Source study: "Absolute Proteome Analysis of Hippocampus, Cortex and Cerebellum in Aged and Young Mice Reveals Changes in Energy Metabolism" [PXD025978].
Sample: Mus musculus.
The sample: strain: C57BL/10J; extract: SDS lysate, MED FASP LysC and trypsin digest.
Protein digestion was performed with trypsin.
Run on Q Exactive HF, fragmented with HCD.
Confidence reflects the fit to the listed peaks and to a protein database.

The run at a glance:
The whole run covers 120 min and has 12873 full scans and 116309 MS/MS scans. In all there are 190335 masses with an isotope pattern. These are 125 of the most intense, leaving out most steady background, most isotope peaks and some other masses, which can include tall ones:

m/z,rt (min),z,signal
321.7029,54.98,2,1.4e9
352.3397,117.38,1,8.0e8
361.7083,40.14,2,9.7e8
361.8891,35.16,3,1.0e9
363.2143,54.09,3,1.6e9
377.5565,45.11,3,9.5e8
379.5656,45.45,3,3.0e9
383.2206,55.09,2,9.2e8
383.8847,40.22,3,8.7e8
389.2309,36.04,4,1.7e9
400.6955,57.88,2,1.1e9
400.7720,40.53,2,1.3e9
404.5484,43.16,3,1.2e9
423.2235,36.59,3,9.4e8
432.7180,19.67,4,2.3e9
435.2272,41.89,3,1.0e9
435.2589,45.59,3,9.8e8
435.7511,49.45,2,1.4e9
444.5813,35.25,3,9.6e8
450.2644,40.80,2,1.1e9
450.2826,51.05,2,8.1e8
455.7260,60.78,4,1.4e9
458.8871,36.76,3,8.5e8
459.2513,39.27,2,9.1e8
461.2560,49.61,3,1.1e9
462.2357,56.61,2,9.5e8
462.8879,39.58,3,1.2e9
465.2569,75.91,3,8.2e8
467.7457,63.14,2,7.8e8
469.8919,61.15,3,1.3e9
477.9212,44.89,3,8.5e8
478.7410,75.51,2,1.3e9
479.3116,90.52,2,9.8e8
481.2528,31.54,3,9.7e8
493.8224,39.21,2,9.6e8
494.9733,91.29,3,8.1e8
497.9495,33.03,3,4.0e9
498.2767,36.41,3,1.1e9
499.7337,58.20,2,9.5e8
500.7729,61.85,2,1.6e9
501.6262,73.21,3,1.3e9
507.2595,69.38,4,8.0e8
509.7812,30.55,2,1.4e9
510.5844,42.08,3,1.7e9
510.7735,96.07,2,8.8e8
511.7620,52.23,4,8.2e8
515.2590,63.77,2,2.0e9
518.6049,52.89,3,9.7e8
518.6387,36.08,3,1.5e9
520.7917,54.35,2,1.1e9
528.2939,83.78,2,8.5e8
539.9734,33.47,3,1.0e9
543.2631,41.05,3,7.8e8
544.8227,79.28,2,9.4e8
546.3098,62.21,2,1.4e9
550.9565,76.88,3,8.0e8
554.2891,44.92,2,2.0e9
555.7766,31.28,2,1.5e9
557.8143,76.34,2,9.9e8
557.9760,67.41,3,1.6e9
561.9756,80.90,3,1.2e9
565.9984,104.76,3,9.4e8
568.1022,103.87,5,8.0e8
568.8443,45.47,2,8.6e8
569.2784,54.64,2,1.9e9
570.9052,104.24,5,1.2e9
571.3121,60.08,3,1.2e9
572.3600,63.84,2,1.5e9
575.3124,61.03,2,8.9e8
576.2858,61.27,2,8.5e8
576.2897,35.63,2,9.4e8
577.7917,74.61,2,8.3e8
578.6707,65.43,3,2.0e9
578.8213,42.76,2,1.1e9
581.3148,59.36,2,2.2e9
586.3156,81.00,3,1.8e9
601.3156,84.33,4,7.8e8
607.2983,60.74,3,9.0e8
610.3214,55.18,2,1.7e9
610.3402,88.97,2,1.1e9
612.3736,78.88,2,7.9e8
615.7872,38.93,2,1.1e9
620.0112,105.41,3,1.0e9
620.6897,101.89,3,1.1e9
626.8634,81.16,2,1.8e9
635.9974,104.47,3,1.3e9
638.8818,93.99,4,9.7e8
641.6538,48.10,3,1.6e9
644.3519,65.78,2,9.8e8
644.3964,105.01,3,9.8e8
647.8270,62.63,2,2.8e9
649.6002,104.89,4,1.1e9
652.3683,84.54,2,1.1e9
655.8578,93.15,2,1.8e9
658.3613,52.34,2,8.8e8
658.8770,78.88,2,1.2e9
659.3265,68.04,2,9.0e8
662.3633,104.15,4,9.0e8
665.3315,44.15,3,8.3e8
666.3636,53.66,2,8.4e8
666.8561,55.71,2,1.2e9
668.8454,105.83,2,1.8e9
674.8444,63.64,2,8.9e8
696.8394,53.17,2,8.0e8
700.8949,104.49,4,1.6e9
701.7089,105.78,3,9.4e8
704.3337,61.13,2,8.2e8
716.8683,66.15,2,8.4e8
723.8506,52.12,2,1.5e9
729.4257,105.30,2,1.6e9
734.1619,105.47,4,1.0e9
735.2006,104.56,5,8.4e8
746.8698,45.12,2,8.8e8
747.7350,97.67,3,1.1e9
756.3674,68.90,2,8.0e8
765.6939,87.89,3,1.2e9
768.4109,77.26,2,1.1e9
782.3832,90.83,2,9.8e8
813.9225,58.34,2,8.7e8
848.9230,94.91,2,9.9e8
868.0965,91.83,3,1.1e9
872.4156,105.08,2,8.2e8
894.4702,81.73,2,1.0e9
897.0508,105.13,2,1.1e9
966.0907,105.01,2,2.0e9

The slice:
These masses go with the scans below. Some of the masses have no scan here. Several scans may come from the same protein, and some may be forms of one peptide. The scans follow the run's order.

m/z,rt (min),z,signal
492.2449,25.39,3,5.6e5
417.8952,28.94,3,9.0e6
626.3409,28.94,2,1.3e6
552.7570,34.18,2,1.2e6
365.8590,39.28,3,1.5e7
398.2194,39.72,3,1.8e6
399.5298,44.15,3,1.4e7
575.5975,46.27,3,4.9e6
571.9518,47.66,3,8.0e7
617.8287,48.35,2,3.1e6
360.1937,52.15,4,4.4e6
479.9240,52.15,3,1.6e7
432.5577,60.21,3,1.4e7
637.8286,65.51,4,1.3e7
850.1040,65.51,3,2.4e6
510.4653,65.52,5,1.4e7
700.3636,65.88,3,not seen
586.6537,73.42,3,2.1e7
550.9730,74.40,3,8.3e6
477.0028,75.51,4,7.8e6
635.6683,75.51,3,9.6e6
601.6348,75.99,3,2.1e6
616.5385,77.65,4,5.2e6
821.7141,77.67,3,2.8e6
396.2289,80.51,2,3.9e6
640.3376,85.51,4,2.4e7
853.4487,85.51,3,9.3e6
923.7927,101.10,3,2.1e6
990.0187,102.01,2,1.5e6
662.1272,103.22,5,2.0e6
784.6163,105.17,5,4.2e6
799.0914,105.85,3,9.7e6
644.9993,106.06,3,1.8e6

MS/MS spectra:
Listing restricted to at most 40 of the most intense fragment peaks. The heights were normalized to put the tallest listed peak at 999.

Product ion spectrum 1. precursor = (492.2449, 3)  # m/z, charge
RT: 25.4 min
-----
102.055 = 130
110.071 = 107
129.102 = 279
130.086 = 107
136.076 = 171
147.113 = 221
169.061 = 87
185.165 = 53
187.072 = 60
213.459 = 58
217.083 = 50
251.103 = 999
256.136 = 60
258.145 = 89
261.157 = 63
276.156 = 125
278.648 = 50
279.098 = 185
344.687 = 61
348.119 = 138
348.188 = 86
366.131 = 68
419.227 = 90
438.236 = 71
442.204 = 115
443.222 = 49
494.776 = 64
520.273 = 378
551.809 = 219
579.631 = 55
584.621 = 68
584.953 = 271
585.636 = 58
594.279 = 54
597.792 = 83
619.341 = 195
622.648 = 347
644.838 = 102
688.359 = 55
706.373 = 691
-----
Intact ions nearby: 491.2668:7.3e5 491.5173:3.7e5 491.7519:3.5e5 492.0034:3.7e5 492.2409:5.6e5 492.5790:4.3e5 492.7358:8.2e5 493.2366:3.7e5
Sequence: EGGENIRVTEENK (prob. 0.90)
Source protein: NEDD4-like E3 ubiquitin-protein ligase WWP2 (Wwp2, Q9DBH0)
Fragment annotation: 102.055 = a1; 129.102 = y1-H2O; 130.086 = y1-NH3; 147.113 = y1; 169.061 = b2-H2O; 187.072 = b2; 261.157 = y2; 438.236 = y7++; 494.776 = y8++; 644.838 = y11++
Apparently also in the isolation window: DYSVTANSK (2+), giving 279.098 = b2; 348.188 = y3; 366.131 = b3; 419.227 = y4; 520.273 = y5; 619.341 = y6; 706.373 = y7

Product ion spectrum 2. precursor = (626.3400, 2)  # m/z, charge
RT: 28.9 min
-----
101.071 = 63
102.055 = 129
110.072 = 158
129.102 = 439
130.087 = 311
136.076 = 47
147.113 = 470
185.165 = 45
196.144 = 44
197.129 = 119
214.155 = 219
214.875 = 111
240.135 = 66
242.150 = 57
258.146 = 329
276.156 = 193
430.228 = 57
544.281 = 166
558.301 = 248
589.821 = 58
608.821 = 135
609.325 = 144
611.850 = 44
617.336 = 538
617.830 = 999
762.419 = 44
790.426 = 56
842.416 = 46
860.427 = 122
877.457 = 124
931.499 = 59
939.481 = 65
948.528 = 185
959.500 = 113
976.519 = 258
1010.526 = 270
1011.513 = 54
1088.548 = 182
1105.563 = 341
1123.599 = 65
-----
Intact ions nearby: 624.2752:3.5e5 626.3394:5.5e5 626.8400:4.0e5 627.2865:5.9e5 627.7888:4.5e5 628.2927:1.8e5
Sequence: QLASRYASVEK (prob. 0.99)
Source protein: Growth arrest-specific protein 7 (Gas7, Q60780)
Fragment annotation: 101.071 = a1; 102.055 = immonium E; 129.102 = y1-H2O; 130.087 = y1-NH3; 136.076 = immonium Y; 147.113 = y1; 214.155 = a2; 242.150 = b2; 258.146 = y2-H2O; 276.156 = y2; 430.228 = b8-H2O++; 544.281 = b10-H2O++; 617.336 = parent-H2O++; 617.830 = parent-NH3++; 790.426 = b7; 860.427 = b8-NH3; 877.457 = b8; 939.481 = y8; 948.528 = a9; 959.500 = b9-NH3; 976.519 = b9; 1010.526 = y9; 1088.548 = b10-NH3; 1105.563 = b10; 1123.599 = y10

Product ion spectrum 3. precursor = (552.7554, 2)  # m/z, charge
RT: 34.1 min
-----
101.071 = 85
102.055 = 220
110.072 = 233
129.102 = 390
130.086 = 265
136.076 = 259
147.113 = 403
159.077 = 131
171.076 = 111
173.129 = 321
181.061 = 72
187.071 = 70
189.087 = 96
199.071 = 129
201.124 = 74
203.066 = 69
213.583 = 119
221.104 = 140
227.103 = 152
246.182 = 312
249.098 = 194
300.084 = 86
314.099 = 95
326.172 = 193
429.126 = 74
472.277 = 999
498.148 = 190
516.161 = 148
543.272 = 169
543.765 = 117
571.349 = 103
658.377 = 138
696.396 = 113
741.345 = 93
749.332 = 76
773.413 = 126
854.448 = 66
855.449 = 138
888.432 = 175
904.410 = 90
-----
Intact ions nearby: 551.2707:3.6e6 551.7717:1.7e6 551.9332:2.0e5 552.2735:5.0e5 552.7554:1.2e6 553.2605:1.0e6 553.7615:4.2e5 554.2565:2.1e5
Sequence: ESN(+0.98)DSVPEVK (prob. 0.99)
Source protein: Hydroxysteroid dehydrogenase-like protein 2 (Hsdl2, Q2TPA8)
Fragment annotation: 102.055 = a1; 129.102 = y1-H2O; 130.086 = y1-NH3; 147.113 = y1; 189.087 = a2; 199.071 = b2-H2O; 203.066 = internal-SN(+0.98); 227.103 = internal-PE; 246.182 = y2; 314.099 = b3-H2O; 326.172 = internal-VPE; 429.126 = b4-H2O; 472.277 = y4; 516.161 = b5-H2O; 571.349 = y5; 658.377 = y6; 773.413 = y7; 888.432 = y8

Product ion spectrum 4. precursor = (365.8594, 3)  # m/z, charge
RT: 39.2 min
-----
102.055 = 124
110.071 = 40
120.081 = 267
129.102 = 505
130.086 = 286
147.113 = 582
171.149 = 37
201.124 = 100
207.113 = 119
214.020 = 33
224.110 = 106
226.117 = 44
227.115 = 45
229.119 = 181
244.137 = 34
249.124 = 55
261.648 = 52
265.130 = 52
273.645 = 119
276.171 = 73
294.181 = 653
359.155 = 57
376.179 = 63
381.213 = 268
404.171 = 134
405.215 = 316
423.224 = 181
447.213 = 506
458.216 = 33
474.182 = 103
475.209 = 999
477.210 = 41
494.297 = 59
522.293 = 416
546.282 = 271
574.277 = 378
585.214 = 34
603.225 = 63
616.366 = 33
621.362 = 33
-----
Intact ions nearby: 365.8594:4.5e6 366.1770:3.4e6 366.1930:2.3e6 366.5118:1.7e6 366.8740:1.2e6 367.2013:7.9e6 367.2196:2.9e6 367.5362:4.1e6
Sequence: SRGCAVVEFK (prob. 0.99)
Source protein: Heterogeneous nuclear ribonucleoprotein M (Hnrnpm, Q9D0E1)
Fragment annotation: 102.055 = immonium E; 120.081 = immonium F; 129.102 = y1-H2O; 130.086 = y1-NH3; 147.113 = y1; 201.124 = internal-VE-CO; 227.115 = b2-NH3; 229.119 = internal-VE; 261.648 = y4++; 276.171 = y2-H2O; 294.181 = y2; 376.179 = a4; 404.171 = b4; 405.215 = y3-H2O; 423.224 = y3; 447.213 = a5; 475.209 = b5; 522.293 = y4; 546.282 = a6; 574.277 = b6; 621.362 = y5

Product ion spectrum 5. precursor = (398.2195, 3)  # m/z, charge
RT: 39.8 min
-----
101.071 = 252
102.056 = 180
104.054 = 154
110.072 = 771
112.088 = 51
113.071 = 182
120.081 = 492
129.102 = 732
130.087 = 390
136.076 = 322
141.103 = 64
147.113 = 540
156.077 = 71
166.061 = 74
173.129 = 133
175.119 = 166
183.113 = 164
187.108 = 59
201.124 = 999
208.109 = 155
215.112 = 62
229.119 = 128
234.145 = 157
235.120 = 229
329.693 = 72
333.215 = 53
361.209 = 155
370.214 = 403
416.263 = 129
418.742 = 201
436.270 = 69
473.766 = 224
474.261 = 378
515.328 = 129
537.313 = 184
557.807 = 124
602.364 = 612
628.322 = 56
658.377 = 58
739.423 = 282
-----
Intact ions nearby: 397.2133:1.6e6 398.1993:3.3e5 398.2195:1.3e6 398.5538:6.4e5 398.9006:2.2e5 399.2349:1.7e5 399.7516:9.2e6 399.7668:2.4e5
Sequence: DLQPHSVIQR (prob. 0.99)
Source protein: Isoform 2 of Nuclear receptor-interacting protein 2 (Nrip2, Q9JHR9-2) (or a close relative)
Fragment annotation: 101.071 = immonium Q; 110.072 = immonium H; 112.088 = immonium R-NH3; 175.119 = y1; 187.108 = internal-SV; 201.124 = a2; 229.119 = b2; 235.120 = internal-PH; 361.209 = y6-H2O++; 370.214 = y6++; 416.263 = y3; 418.742 = y7++; 473.766 = y8-H2O++; 474.261 = y8-NH3++; 515.328 = y4; 602.364 = y5; 739.423 = y6

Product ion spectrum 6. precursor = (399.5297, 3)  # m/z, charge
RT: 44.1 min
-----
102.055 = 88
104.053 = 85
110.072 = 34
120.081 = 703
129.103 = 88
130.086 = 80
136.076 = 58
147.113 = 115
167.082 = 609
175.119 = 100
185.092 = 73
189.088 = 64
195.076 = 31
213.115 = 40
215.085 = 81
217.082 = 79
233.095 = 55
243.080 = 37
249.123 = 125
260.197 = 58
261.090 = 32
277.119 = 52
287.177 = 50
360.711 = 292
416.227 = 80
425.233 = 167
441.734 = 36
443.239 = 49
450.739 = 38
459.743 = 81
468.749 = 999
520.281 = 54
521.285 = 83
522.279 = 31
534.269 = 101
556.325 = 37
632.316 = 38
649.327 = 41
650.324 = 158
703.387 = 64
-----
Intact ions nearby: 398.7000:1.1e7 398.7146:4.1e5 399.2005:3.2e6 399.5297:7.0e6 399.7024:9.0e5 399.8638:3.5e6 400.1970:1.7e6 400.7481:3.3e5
Sequence: EMSEFIRER (prob. 0.99)
Source protein: Growth arrest-specific protein 7 (Gas7, Q60780)
Fragment annotation: 102.055 = a1; 104.053 = immonium M; 120.081 = immonium F; 175.119 = y1; 189.088 = internal-SE-CO; 217.082 = internal-SE; 233.095 = a2; 243.080 = b2-H2O; 249.123 = internal-EF-CO; 261.090 = b2; 277.119 = internal-EF; 287.177 = y4++; 360.711 = y5++; 416.227 = y6-H2O++; 425.233 = y6++; 443.239 = y3-NH3; 459.743 = y7-H2O++; 468.749 = y7++; 534.269 = y8++; 556.325 = y4-NH3; 703.387 = y5-NH3

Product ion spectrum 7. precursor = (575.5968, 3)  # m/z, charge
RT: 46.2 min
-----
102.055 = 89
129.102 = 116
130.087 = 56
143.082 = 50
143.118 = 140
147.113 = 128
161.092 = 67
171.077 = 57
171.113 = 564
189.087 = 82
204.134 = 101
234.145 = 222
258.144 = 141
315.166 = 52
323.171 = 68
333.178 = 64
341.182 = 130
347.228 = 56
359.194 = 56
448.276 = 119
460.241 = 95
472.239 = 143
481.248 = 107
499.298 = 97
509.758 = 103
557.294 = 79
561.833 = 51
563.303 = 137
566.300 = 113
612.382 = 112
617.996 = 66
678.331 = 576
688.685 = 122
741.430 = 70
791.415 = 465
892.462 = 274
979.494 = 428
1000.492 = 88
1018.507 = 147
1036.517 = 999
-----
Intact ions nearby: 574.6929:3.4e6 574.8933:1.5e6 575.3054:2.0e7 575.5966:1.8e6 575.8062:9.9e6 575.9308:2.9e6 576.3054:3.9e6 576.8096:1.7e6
Sequence: none found
A peptide near this m/z would explain some peaks: IGSTIDDTISK (2+), giving 147.113 = y1; 171.113 = b2; 234.145 = y2; 258.144 = b3; 347.228 = y3; 359.194 = b4; 448.276 = y4; 563.303 = y5; 678.331 = y6; 791.415 = y7; 892.462 = y8; 979.494 = y9; 1036.517 = y10

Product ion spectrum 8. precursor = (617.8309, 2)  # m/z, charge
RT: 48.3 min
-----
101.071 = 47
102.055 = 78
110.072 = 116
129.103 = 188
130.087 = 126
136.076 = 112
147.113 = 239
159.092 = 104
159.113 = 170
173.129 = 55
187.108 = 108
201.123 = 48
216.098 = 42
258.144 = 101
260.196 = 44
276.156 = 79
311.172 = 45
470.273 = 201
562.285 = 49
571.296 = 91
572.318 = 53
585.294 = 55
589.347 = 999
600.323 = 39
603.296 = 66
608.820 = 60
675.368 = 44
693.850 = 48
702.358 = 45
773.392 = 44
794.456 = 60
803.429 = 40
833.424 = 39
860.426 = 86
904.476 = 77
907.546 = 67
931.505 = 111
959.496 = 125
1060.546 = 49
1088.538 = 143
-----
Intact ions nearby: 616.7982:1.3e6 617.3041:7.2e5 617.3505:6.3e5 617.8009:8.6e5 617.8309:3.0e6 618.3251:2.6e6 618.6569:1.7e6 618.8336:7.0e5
Against scan 2, the neutral mass is about 17.02 Da lighter. The peaks in common include scan 2's y1 and y2. Moved by the same mass: that scan's b7 to 773.392, b8 to 860.426, b9 to 959.496, b10 to 1088.538.
Sequence: (-17.03)-QLASRYASVEK (prob. 0.90)
Source protein: Growth arrest-specific protein 7 (Gas7, Q60780)
Fragment annotation: 101.071 = immonium Q; 102.055 = immonium E; 129.103 = y1-H2O; 130.087 = y1-NH3; 136.076 = immonium Y; 147.113 = y1; 258.144 = y2-H2O; 276.156 = y2; 608.820 = parent-H2O++; 702.358 = b6; 773.392 = b7; 860.426 = b8; 931.505 = a9; 959.496 = b9; 1060.546 = a10; 1088.538 = b10

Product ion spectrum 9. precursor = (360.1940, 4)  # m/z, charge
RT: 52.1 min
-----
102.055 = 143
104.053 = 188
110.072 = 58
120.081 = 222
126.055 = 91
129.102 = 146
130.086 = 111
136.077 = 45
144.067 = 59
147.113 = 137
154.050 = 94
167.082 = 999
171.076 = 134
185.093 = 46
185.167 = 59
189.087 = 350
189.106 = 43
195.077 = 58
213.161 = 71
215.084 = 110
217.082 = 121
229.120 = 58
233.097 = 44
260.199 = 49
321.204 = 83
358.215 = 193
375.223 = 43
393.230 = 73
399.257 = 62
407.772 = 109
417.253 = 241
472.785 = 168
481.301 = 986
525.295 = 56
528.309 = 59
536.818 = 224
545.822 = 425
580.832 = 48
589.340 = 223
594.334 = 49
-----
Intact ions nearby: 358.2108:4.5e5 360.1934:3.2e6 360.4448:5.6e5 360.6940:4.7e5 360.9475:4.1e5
Against scan 6, this peptide measures about 241.18 Da heavier. Moved by the same mass, divided by the ion's charge: scan 6's y4++ to 407.772 (y6++ here), y5++ to 481.301 (y7++ here), y6++ to 545.822 (y8++ here), y7++ to 589.340 (y9++ here).
Sequence: EMSEFIRERIK (prob. 0.99)
Source protein: Growth arrest-specific protein 7 (Gas7, Q60780)
Fragment annotation: 102.055 = a1; 104.053 = immonium M; 120.081 = immonium F; 129.102 = y1-H2O; 130.086 = y1-NH3; 147.113 = y1; 189.087 = internal-SE-CO; 217.082 = internal-SE; 233.097 = a2; 260.199 = y2; 321.204 = y7+++; 393.230 = y9+++; 399.257 = y6-NH3++; 407.772 = y6++; 472.785 = y7-NH3++; 481.301 = y7++; 528.309 = y4-NH3; 536.818 = y8-H2O++; 545.822 = y8++; 580.832 = y9-NH3++; 589.340 = y9++

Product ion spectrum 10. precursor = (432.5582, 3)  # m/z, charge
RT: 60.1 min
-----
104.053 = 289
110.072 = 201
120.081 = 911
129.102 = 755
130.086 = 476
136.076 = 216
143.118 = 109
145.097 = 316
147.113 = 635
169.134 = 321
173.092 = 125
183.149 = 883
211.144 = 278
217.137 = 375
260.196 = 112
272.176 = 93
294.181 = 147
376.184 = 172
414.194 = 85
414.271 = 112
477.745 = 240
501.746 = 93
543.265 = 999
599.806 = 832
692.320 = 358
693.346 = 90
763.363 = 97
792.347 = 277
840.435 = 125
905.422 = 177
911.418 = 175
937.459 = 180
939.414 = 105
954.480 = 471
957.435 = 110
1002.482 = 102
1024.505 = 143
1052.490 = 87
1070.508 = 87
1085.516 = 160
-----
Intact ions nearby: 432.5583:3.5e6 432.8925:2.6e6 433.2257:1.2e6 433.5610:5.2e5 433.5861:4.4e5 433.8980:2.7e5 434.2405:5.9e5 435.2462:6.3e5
Sequence: PLMNFRENFK (prob. 0.99)
Source protein: Growth arrest-specific protein 7 (Gas7, Q60780)
Fragment annotation: 104.053 = immonium M; 120.081 = immonium F; 129.102 = y1-H2O; 130.086 = y1-NH3; 147.113 = y1; 183.149 = a2; 211.144 = b2; 294.181 = y2; 477.745 = y7++; 501.746 = b8++; 543.265 = y8++; 599.806 = y9++; 840.435 = y6; 937.459 = y7-NH3; 954.480 = y7; 1002.482 = b8; 1085.516 = y8

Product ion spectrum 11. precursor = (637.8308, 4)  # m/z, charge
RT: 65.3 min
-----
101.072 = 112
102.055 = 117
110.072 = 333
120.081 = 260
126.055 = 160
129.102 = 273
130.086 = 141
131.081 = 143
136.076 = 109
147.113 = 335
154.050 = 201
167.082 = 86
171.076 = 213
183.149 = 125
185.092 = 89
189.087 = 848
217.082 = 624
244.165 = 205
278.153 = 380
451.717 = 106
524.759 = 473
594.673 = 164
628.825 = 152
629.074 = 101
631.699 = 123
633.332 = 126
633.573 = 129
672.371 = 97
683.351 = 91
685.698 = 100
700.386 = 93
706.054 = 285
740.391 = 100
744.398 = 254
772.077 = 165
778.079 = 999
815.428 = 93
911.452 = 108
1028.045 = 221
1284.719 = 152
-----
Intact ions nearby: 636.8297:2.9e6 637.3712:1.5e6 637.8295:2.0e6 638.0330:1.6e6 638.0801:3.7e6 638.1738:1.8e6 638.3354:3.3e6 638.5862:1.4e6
Sequence: SETDTSLIRGLVLDHGARHPDMK (prob. 0.90)
Source protein: T-complex protein 1 subunit zeta (Cct6a, P80317)
Fragment annotation: 102.055 = immonium E; 110.072 = immonium H; 129.102 = y1-H2O; 130.086 = y1-NH3; 147.113 = y1; 189.087 = a2; 217.082 = b2; 278.153 = y2; 524.759 = y9++; 633.332 = parent-H2O++++; 633.573 = parent-NH3++++; 672.371 = y18+++; 706.054 = y19+++; 744.398 = y20+++; 778.079 = y21+++; 911.452 = y8

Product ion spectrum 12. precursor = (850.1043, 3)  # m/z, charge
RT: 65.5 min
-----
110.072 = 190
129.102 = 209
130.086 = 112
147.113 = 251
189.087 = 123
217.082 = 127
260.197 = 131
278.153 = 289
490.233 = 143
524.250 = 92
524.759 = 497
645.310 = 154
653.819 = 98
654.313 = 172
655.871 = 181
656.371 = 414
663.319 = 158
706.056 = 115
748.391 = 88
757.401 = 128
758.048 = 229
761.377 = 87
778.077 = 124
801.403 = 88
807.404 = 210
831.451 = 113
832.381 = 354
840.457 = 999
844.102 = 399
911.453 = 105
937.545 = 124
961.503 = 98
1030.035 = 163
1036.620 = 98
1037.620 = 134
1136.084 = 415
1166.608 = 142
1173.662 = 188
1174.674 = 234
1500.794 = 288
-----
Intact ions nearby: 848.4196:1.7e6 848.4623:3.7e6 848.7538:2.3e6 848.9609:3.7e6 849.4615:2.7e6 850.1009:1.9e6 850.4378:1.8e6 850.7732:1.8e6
The same neutral mass as scan 11, at another charge and at about the same time. Recurring here: scan 11's b2, y1, y2, y8, y9++ and y21+++.
Sequence: SETDTSLIRGLVLDHGARHPDMK (prob. 0.90)
Source protein: T-complex protein 1 subunit zeta (Cct6a, P80317)
Fragment annotation: 110.072 = immonium H; 129.102 = y1-H2O; 130.086 = y1-NH3; 147.113 = y1; 189.087 = a2; 217.082 = b2; 278.153 = y2; 490.233 = y4; 524.759 = y9++; 778.077 = y21+++; 844.102 = parent-H2O+++; 911.453 = y8; 961.503 = b18++; 1030.035 = b19++; 1136.084 = b21++; 1166.608 = y21++; 1500.794 = b14

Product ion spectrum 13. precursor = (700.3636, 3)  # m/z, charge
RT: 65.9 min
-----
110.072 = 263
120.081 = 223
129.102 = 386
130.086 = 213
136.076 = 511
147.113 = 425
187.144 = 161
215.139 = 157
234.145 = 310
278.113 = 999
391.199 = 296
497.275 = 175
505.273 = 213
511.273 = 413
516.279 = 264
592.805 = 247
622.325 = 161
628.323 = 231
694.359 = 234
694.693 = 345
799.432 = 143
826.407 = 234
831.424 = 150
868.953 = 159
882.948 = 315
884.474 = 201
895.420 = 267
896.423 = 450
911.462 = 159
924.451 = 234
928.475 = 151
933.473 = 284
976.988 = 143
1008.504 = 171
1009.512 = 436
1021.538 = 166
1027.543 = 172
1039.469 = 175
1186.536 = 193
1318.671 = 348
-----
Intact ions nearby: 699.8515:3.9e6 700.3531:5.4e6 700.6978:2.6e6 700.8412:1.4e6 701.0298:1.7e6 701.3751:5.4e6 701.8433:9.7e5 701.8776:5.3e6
Sequence: RVDLMMNVNTRGTYLTSK (prob. 0.90)
Source protein: Hydroxysteroid dehydrogenase-like protein 2 (Hsdl2, Q2TPA8)
Fragment annotation: 120.081 = b2-NH3++; 129.102 = y1-H2O; 130.086 = y1-NH3; 136.076 = immonium Y; 147.113 = y1; 234.145 = y2; 505.273 = y9-NH3++; 694.693 = parent-NH3+++; 826.407 = b14++; 882.948 = b15++; 933.473 = b16++; 976.988 = b17++

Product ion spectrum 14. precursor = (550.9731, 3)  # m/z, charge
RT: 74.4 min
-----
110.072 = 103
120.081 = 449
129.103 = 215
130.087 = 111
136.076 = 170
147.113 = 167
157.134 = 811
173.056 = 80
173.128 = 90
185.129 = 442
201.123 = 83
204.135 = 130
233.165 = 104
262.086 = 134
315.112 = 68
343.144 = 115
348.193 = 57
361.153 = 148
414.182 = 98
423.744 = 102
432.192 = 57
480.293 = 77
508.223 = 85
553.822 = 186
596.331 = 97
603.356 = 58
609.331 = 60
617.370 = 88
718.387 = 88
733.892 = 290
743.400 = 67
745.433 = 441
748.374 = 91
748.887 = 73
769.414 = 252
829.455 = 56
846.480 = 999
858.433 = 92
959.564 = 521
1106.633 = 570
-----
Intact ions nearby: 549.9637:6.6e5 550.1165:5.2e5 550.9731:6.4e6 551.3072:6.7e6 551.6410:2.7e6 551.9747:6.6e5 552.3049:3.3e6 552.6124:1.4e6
Sequence: LAGCTVFITGASRGIGK (prob. 0.99)
Source protein: Hydroxysteroid dehydrogenase-like protein 2 (Hsdl2, Q2TPA8)
Fragment annotation: 120.081 = immonium F; 129.103 = y1-H2O; 130.087 = y1-NH3; 147.113 = y1; 157.134 = a2; 173.128 = internal-TV-CO; 185.129 = b2; 201.123 = internal-TV; 204.135 = y2; 262.086 = internal-GCT; 348.193 = internal-TVF; 361.153 = internal-GCTV; 423.744 = y9++; 553.822 = y11++; 603.356 = y12++; 617.370 = y6; 733.892 = y15++; 745.433 = y8; 769.414 = y16++; 829.455 = y9-NH3; 846.480 = y9; 959.564 = y10; 1106.633 = y11

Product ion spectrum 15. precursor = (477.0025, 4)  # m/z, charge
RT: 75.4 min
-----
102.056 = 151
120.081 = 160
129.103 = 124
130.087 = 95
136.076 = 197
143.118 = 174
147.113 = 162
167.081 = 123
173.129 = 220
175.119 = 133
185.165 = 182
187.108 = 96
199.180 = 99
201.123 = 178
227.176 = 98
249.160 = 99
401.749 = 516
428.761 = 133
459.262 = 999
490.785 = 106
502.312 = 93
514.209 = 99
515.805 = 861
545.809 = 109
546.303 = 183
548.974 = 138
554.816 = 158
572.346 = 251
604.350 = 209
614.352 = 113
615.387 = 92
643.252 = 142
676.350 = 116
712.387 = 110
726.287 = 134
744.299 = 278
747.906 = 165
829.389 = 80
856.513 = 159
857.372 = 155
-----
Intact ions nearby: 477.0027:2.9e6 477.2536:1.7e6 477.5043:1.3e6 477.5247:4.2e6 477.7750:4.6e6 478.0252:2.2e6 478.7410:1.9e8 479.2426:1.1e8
Sequence: EMDRETLIDVARTSLR (prob. 0.90)
Source protein: T-complex protein 1 subunit zeta (Cct6a, P80317)
Fragment annotation: 102.056 = a1; 173.129 = internal-SL-CO; 175.119 = y1; 199.180 = internal-LI-CO; 201.123 = internal-SL; 227.176 = internal-LI; 401.749 = y7++; 459.262 = y8++; 514.209 = b4-H2O; 515.805 = y9++; 548.974 = y14+++; 572.346 = y10++; 614.352 = y11-NH3++; 643.252 = b5-H2O; 744.299 = b6-H2O

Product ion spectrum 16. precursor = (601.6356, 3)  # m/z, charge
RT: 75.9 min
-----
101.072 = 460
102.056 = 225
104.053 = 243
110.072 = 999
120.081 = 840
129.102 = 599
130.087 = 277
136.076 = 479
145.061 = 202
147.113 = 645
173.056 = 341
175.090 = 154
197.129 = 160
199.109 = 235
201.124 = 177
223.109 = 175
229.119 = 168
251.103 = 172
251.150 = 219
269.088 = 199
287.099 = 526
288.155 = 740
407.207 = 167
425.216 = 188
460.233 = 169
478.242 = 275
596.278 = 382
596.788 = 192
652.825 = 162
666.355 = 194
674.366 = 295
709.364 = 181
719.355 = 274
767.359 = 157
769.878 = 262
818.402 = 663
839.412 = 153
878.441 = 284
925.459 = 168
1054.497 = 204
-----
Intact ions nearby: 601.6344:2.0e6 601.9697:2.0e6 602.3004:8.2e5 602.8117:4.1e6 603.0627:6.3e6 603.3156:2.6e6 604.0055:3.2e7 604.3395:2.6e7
Sequence: DGNVLLHEMQIQHPTA (prob. 0.99)
Source protein: T-complex protein 1 subunit zeta (Cct6a, P80317) (or a close relative)
Fragment annotation: 101.072 = immonium Q; 102.056 = immonium E; 104.053 = immonium M; 110.072 = immonium H; 145.061 = a2; 173.056 = b2; 199.109 = internal-PT; 251.150 = internal-LH; 269.088 = b3-H2O; 287.099 = b3; 288.155 = y3; 407.207 = y4-H2O; 425.216 = y4; 596.278 = y10++; 652.825 = y11++; 666.355 = y6; 709.364 = y12++; 878.441 = b8; 925.459 = y8; 1054.497 = y9

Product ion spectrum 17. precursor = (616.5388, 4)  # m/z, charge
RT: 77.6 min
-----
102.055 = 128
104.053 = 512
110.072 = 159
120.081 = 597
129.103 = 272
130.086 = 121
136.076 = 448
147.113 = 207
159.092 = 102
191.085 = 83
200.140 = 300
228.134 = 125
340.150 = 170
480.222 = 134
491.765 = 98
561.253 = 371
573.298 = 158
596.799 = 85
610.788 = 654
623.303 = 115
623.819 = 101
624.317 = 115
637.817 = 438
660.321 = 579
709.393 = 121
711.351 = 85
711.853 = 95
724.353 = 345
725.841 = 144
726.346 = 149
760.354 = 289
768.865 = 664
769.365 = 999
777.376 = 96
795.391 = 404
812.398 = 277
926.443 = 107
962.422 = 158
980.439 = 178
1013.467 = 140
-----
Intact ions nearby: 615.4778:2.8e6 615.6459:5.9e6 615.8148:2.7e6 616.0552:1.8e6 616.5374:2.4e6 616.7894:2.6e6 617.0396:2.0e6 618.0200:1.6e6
Sequence: VGHGEPSDRADVVMSMATDDFVK (prob. 0.90)
Source protein: Hydroxysteroid dehydrogenase-like protein 2 (Hsdl2, Q2TPA8)
Fragment annotation: 102.055 = immonium E; 104.053 = immonium M; 110.072 = immonium H; 120.081 = immonium F; 129.103 = a2; 130.086 = y1-NH3; 147.113 = y1; 480.222 = b5; 561.253 = b11++; 610.788 = b12++; 623.303 = y5; 660.321 = b13++; 724.353 = y6; 725.841 = b14++; 726.346 = b14++ isotope; 760.354 = b15-H2O++; 769.365 = b15++; 777.376 = y7-H2O; 795.391 = y7; 1013.467 = y9

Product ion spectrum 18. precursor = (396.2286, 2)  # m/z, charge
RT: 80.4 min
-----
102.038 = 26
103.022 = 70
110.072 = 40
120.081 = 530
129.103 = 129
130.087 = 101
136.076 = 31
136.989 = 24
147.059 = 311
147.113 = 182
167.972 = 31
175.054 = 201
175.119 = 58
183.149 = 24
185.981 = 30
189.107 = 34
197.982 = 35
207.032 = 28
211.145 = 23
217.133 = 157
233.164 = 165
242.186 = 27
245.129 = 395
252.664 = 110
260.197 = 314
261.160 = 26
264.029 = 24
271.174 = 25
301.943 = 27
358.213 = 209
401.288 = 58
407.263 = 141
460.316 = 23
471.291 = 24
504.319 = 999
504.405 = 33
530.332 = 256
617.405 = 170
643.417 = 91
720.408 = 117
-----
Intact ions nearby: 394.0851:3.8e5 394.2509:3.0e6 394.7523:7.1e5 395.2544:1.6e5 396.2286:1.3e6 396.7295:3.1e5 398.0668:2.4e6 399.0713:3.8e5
Sequence: ACIPFLK (prob. 0.99)
Source protein: Hydroxysteroid dehydrogenase-like protein 2 (Hsdl2, Q2TPA8)
Fragment annotation: 120.081 = immonium F; 129.103 = y1-H2O; 130.087 = y1-NH3; 147.059 = a2; 147.113 = y1; 175.054 = b2; 183.149 = internal-IP-CO; 211.145 = internal-IP; 217.133 = internal-PF-CO; 233.164 = internal-FL-CO; 242.186 = y2-H2O; 245.129 = internal-PF; 252.664 = y4++; 260.197 = y2; 261.160 = internal-FL; 358.213 = internal-IPF; 407.263 = y3; 504.319 = y4; 617.405 = y5; 720.408 = y6

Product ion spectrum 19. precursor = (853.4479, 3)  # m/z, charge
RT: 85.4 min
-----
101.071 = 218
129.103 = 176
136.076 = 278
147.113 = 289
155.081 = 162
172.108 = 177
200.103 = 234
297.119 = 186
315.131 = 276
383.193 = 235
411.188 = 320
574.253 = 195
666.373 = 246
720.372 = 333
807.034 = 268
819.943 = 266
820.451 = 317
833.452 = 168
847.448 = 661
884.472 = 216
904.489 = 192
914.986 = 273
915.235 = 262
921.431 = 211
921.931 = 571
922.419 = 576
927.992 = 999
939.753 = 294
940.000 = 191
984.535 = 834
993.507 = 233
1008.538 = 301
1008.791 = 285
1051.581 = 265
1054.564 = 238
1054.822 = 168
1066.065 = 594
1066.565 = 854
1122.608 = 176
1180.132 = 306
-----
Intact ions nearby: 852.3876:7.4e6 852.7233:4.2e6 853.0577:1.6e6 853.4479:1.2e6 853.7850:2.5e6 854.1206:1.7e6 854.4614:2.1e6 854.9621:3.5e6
Sequence: QADLYISEGLHPRIITEGFEAAK (prob. 0.90)
Source protein: T-complex protein 1 subunit zeta (Cct6a, P80317)
Fragment annotation: 101.071 = a1; 129.103 = y1-H2O; 136.076 = immonium Y; 147.113 = y1; 172.108 = a2; 200.103 = b2; 297.119 = b3-H2O; 315.131 = b3; 411.188 = b4-NH3; 574.253 = b5-NH3; 666.373 = y12++; 847.448 = parent-H2O+++; 884.472 = y16++; 904.489 = b16++; 927.992 = y17++; 984.535 = y18++; 1066.065 = y19++; 1066.565 = y19++ isotope; 1122.608 = y20++; 1180.132 = y21++

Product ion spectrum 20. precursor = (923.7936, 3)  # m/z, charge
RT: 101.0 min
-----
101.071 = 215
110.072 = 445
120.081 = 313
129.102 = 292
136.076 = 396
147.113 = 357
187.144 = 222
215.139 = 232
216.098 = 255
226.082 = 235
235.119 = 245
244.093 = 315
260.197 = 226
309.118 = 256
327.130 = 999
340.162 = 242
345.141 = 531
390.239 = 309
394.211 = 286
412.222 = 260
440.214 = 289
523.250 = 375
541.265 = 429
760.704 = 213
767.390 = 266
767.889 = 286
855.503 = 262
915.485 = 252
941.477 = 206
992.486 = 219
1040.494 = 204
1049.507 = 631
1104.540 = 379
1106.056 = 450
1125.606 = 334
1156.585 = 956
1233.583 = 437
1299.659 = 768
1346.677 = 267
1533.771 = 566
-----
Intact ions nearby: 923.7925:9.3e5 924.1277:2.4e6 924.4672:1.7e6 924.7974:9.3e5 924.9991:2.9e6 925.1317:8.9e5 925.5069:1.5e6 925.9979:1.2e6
Sequence: ENTITINCVTFPHPDTMPEQQLLK (prob. 0.99)
Source protein: Growth arrest-specific protein 7 (Gas7, Q60780)
Fragment annotation: 101.071 = immonium Q; 110.072 = immonium H; 120.081 = immonium F; 129.102 = y1-H2O; 147.113 = y1; 187.144 = y3++; 215.139 = internal-TI; 216.098 = a2; 226.082 = b2-H2O; 235.119 = internal-PH; 244.093 = b2; 260.197 = y2; 327.130 = b3-H2O; 345.141 = b3; 440.214 = b4-H2O; 541.265 = b5-H2O; 767.390 = y13++; 767.889 = y13++ isotope; 992.486 = y17++; 1040.494 = y18-H2O++; 1049.507 = y18++; 1106.056 = y19++; 1156.585 = y20++; 1299.659 = y11; 1533.771 = y13

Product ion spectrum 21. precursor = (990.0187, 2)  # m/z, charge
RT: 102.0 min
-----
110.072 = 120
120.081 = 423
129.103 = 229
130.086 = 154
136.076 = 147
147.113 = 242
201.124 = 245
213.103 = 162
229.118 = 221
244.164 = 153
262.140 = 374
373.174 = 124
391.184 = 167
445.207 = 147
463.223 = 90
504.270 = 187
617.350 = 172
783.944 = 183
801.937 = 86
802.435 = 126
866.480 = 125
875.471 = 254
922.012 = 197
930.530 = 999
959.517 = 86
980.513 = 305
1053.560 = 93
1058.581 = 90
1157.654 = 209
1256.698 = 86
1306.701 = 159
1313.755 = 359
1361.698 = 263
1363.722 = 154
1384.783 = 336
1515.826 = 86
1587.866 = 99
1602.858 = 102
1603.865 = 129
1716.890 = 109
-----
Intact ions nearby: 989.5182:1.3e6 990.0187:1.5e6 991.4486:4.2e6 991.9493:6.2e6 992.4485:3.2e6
Sequence: EVFSMAGVVVRADILEDK at M+1 (prob. 0.99)
Source protein: Heterogeneous nuclear ribonucleoprotein M (Hnrnpm, Q9D0E1)
Fragment annotation: 120.081 = immonium F; 129.103 = y1-H2O; 130.086 = y1-NH3; 147.113 = y1; 201.124 = a2; 229.118 = b2; 262.140 = y2; 373.174 = y3-H2O; 391.184 = y3; 445.207 = b4-H2O; 463.223 = b4; 504.270 = y4; 617.350 = y5; 801.937 = y15++; 802.435 = y15++ isotope; 875.471 = y16++; 959.517 = y8; 980.513 = parent-H2O++; 1058.581 = y9; 1157.654 = y10; 1256.698 = y11; 1313.755 = y12; 1361.698 = b13; 1384.783 = y13; 1515.826 = y14; 1587.866 = b15; 1602.858 = y15; 1603.865 = y15 isotope; 1716.890 = b16

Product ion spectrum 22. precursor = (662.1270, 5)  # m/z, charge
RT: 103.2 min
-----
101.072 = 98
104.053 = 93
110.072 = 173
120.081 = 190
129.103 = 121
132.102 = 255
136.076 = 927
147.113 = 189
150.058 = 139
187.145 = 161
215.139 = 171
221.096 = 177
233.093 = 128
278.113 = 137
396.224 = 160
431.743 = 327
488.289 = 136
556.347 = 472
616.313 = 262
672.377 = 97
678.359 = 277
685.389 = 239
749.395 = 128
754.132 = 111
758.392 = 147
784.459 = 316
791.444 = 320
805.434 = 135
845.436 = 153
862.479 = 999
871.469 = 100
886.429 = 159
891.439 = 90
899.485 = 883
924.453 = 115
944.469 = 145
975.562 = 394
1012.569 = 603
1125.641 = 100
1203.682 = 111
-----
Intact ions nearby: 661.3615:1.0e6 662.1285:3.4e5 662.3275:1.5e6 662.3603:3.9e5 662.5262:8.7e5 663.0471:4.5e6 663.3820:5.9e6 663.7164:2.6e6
Sequence: unassigned

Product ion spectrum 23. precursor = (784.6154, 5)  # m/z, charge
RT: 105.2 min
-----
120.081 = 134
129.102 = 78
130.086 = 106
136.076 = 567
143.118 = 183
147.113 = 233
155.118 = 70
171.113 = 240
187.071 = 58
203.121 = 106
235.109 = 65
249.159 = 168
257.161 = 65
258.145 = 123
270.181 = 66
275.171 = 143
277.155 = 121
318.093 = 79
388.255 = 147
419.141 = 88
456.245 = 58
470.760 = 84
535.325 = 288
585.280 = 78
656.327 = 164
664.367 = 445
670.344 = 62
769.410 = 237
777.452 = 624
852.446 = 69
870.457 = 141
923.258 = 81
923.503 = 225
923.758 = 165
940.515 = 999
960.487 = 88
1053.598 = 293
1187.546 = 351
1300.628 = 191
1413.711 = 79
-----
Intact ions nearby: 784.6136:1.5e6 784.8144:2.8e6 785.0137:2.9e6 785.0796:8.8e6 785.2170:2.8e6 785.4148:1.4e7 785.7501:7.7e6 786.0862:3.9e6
Sequence: SRGIGIVTFEQSIEAVQAISMFNGQLLFDRPMHVK (prob. 0.60) / other (prob. 0.40)
Source protein: Heterogeneous nuclear ribonucleoprotein M (Hnrnpm, Q9D0E1), if the peptide is right
Fragment annotation: 120.081 = immonium F; 129.102 = y1-H2O; 130.086 = y1-NH3; 147.113 = y1; 769.410 = y13-NH3++; 960.487 = y16++

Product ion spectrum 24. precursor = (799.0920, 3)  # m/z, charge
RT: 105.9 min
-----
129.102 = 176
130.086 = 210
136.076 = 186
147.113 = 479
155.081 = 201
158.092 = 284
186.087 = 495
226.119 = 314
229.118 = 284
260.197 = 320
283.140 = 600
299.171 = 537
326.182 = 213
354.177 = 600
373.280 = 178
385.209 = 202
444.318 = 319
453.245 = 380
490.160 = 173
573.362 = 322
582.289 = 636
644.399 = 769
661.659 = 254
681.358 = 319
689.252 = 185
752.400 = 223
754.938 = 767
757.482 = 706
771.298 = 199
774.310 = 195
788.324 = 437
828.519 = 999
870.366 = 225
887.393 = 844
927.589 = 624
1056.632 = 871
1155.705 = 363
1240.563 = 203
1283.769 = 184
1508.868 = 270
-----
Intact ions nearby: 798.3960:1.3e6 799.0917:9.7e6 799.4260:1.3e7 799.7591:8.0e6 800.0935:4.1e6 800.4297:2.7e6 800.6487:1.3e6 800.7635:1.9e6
Sequence: NAIDDGCVVPGAGAVEVALAEALIK (prob. 0.99)
Source protein: T-complex protein 1 subunit zeta (Cct6a, P80317)
Fragment annotation: 129.102 = y1-H2O; 130.086 = y1-NH3; 147.113 = y1; 155.081 = internal-PG; 158.092 = a2; 186.087 = b2; 226.119 = internal-PGA; 229.118 = internal-ID; 260.197 = y2; 283.140 = internal-PGAG; 299.171 = b3; 354.177 = internal-PGAGA; 373.280 = y3; 385.209 = internal-ALAE; 444.318 = y4; 453.245 = internal-PGAGAV; 573.362 = y5; 644.399 = y6; 689.252 = b7; 754.938 = y16++; 757.482 = y7; 771.298 = b8-NH3; 788.324 = b8; 828.519 = y8; 870.366 = b9-NH3; 887.393 = b9; 927.589 = y9; 1056.632 = y10; 1155.705 = y11; 1240.563 = b14; 1283.769 = y13; 1508.868 = y16

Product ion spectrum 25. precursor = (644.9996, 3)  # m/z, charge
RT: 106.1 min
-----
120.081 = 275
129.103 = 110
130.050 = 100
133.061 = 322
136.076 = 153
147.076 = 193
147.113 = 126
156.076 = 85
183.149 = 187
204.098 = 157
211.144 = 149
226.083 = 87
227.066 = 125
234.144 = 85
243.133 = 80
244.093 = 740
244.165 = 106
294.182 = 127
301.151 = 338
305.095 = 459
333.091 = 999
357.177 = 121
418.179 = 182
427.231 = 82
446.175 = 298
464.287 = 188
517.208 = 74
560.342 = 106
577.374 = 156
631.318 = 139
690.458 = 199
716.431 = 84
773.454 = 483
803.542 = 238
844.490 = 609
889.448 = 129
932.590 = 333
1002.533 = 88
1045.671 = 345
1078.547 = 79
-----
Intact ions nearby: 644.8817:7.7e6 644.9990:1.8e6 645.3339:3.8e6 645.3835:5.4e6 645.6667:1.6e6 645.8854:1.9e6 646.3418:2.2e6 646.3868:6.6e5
Sequence: APFSELPFLPLYQEPGQ (prob. 0.90)
Source protein: Isoform 2 of Nuclear receptor-interacting protein 2 (Nrip2, Q9JHR9-2)
Fragment annotation: 120.081 = immonium F; 130.050 = y1-NH3; 136.076 = immonium Y; 147.076 = y1; 204.098 = y2; 301.151 = y3; 889.448 = b8; 1002.533 = b9
Apparently also in the isolation window: DQLELLLGLFK (2+), giving 147.113 = y1; 244.093 = b2; 294.182 = y2; 357.177 = b3; 464.287 = y4; 577.374 = y5; 690.458 = y6; 803.542 = y7; 932.590 = y8; 1045.671 = y9

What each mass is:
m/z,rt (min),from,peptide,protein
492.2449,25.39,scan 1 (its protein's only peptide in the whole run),EGGENIRVTEENK,Wwp2 (rests on one peptide)
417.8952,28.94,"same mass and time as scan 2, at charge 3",QLASRYASVEK,Gas7
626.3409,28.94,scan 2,QLASRYASVEK,Gas7
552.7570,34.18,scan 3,ESN(+0.98)DSVPEVK,Hsdl2
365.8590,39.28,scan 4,SRGCAVVEFK,Hnrnpm
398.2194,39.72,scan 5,DLQPHSVIQR,Nrip2 (or a close relative)
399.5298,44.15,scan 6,EMSEFIRER,Gas7
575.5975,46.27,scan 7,unknown,-
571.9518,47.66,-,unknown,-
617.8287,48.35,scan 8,(-17.03)-QLASRYASVEK,Gas7
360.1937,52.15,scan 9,EMSEFIRERIK,Gas7
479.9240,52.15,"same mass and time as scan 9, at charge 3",EMSEFIRERIK,Gas7
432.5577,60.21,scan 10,PLMNFRENFK,Gas7
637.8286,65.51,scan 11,SETDTSLIRGLVLDHGARHPDMK,Cct6a
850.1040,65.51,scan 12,SETDTSLIRGLVLDHGARHPDMK,Cct6a
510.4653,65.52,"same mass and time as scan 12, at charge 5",SETDTSLIRGLVLDHGARHPDMK,Cct6a
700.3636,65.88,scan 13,RVDLMMNVNTRGTYLTSK,Hsdl2
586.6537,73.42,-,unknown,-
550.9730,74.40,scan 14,LAGCTVFITGASRGIGK,Hsdl2
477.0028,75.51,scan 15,EMDRETLIDVARTSLR,Cct6a
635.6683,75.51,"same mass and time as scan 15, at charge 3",EMDRETLIDVARTSLR,Cct6a
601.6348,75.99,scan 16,DGNVLLHEMQIQHPTA,Cct6a (or a close relative)
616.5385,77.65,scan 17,VGHGEPSDRADVVMSMATDDFVK,Hsdl2
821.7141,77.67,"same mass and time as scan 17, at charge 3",VGHGEPSDRADVVMSMATDDFVK,Hsdl2
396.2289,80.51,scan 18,ACIPFLK,Hsdl2
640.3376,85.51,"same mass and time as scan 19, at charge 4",QADLYISEGLHPRIITEGFEAAK,Cct6a
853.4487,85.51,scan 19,QADLYISEGLHPRIITEGFEAAK,Cct6a
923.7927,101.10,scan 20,ENTITINCVTFPHPDTMPEQQLLK,Gas7
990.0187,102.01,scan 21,EVFSMAGVVVRADILEDK at M+1,Hnrnpm
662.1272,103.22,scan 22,unknown,-
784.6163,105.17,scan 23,SRGIGIVTFEQSIEAVQAISMFNGQLLFDRPMHVK (uncertain),"Hnrnpm, if the peptide is right"
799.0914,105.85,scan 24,NAIDDGCVVPGAGAVEVALAEALIK,Cct6a
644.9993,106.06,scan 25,APFSELPFLPLYQEPGQ,Nrip2

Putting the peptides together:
- Scans 2, 6, 8, 9, 10 and 20: 5 peptides of Growth arrest-specific protein 7 (Gas7, Q60780). These scans cover residues 116-139, 181-191, 248-257 and 273-283 of its 421 residues.
- Scans 3, 13, 14, 17 and 18: 5 peptides of Hydroxysteroid dehydrogenase-like protein 2 (Hsdl2, Q2TPA8). These scans cover residues 8-24, 117-141, 286-295 and 428-450 of its 490 residues.
- Scans 4 and 21: 2 peptides of Heterogeneous nuclear ribonucleoprotein M (Hnrnpm, Q9D0E1). These scans cover residues 110-119 and 221-238 of its 729 residues. Scan 23 may belong here too.
- Scans 5 and 25: 2 peptides of Isoform 2 of Nuclear receptor-interacting protein 2 (Nrip2, Q9JHR9-2). These scans cover residues 62-71 and 213-229 of its 229 residues. 1 of the peptides could also come from a close relative.
- Scans 11, 12, 15, 16, 19 and 24: 5 peptides of T-complex protein 1 subunit zeta (Cct6a, P80317). These scans cover residues 59-74, 105-127, 142-157, 200-222 and 400-424 of its 531 residues. 1 of the peptides could also come from a close relative.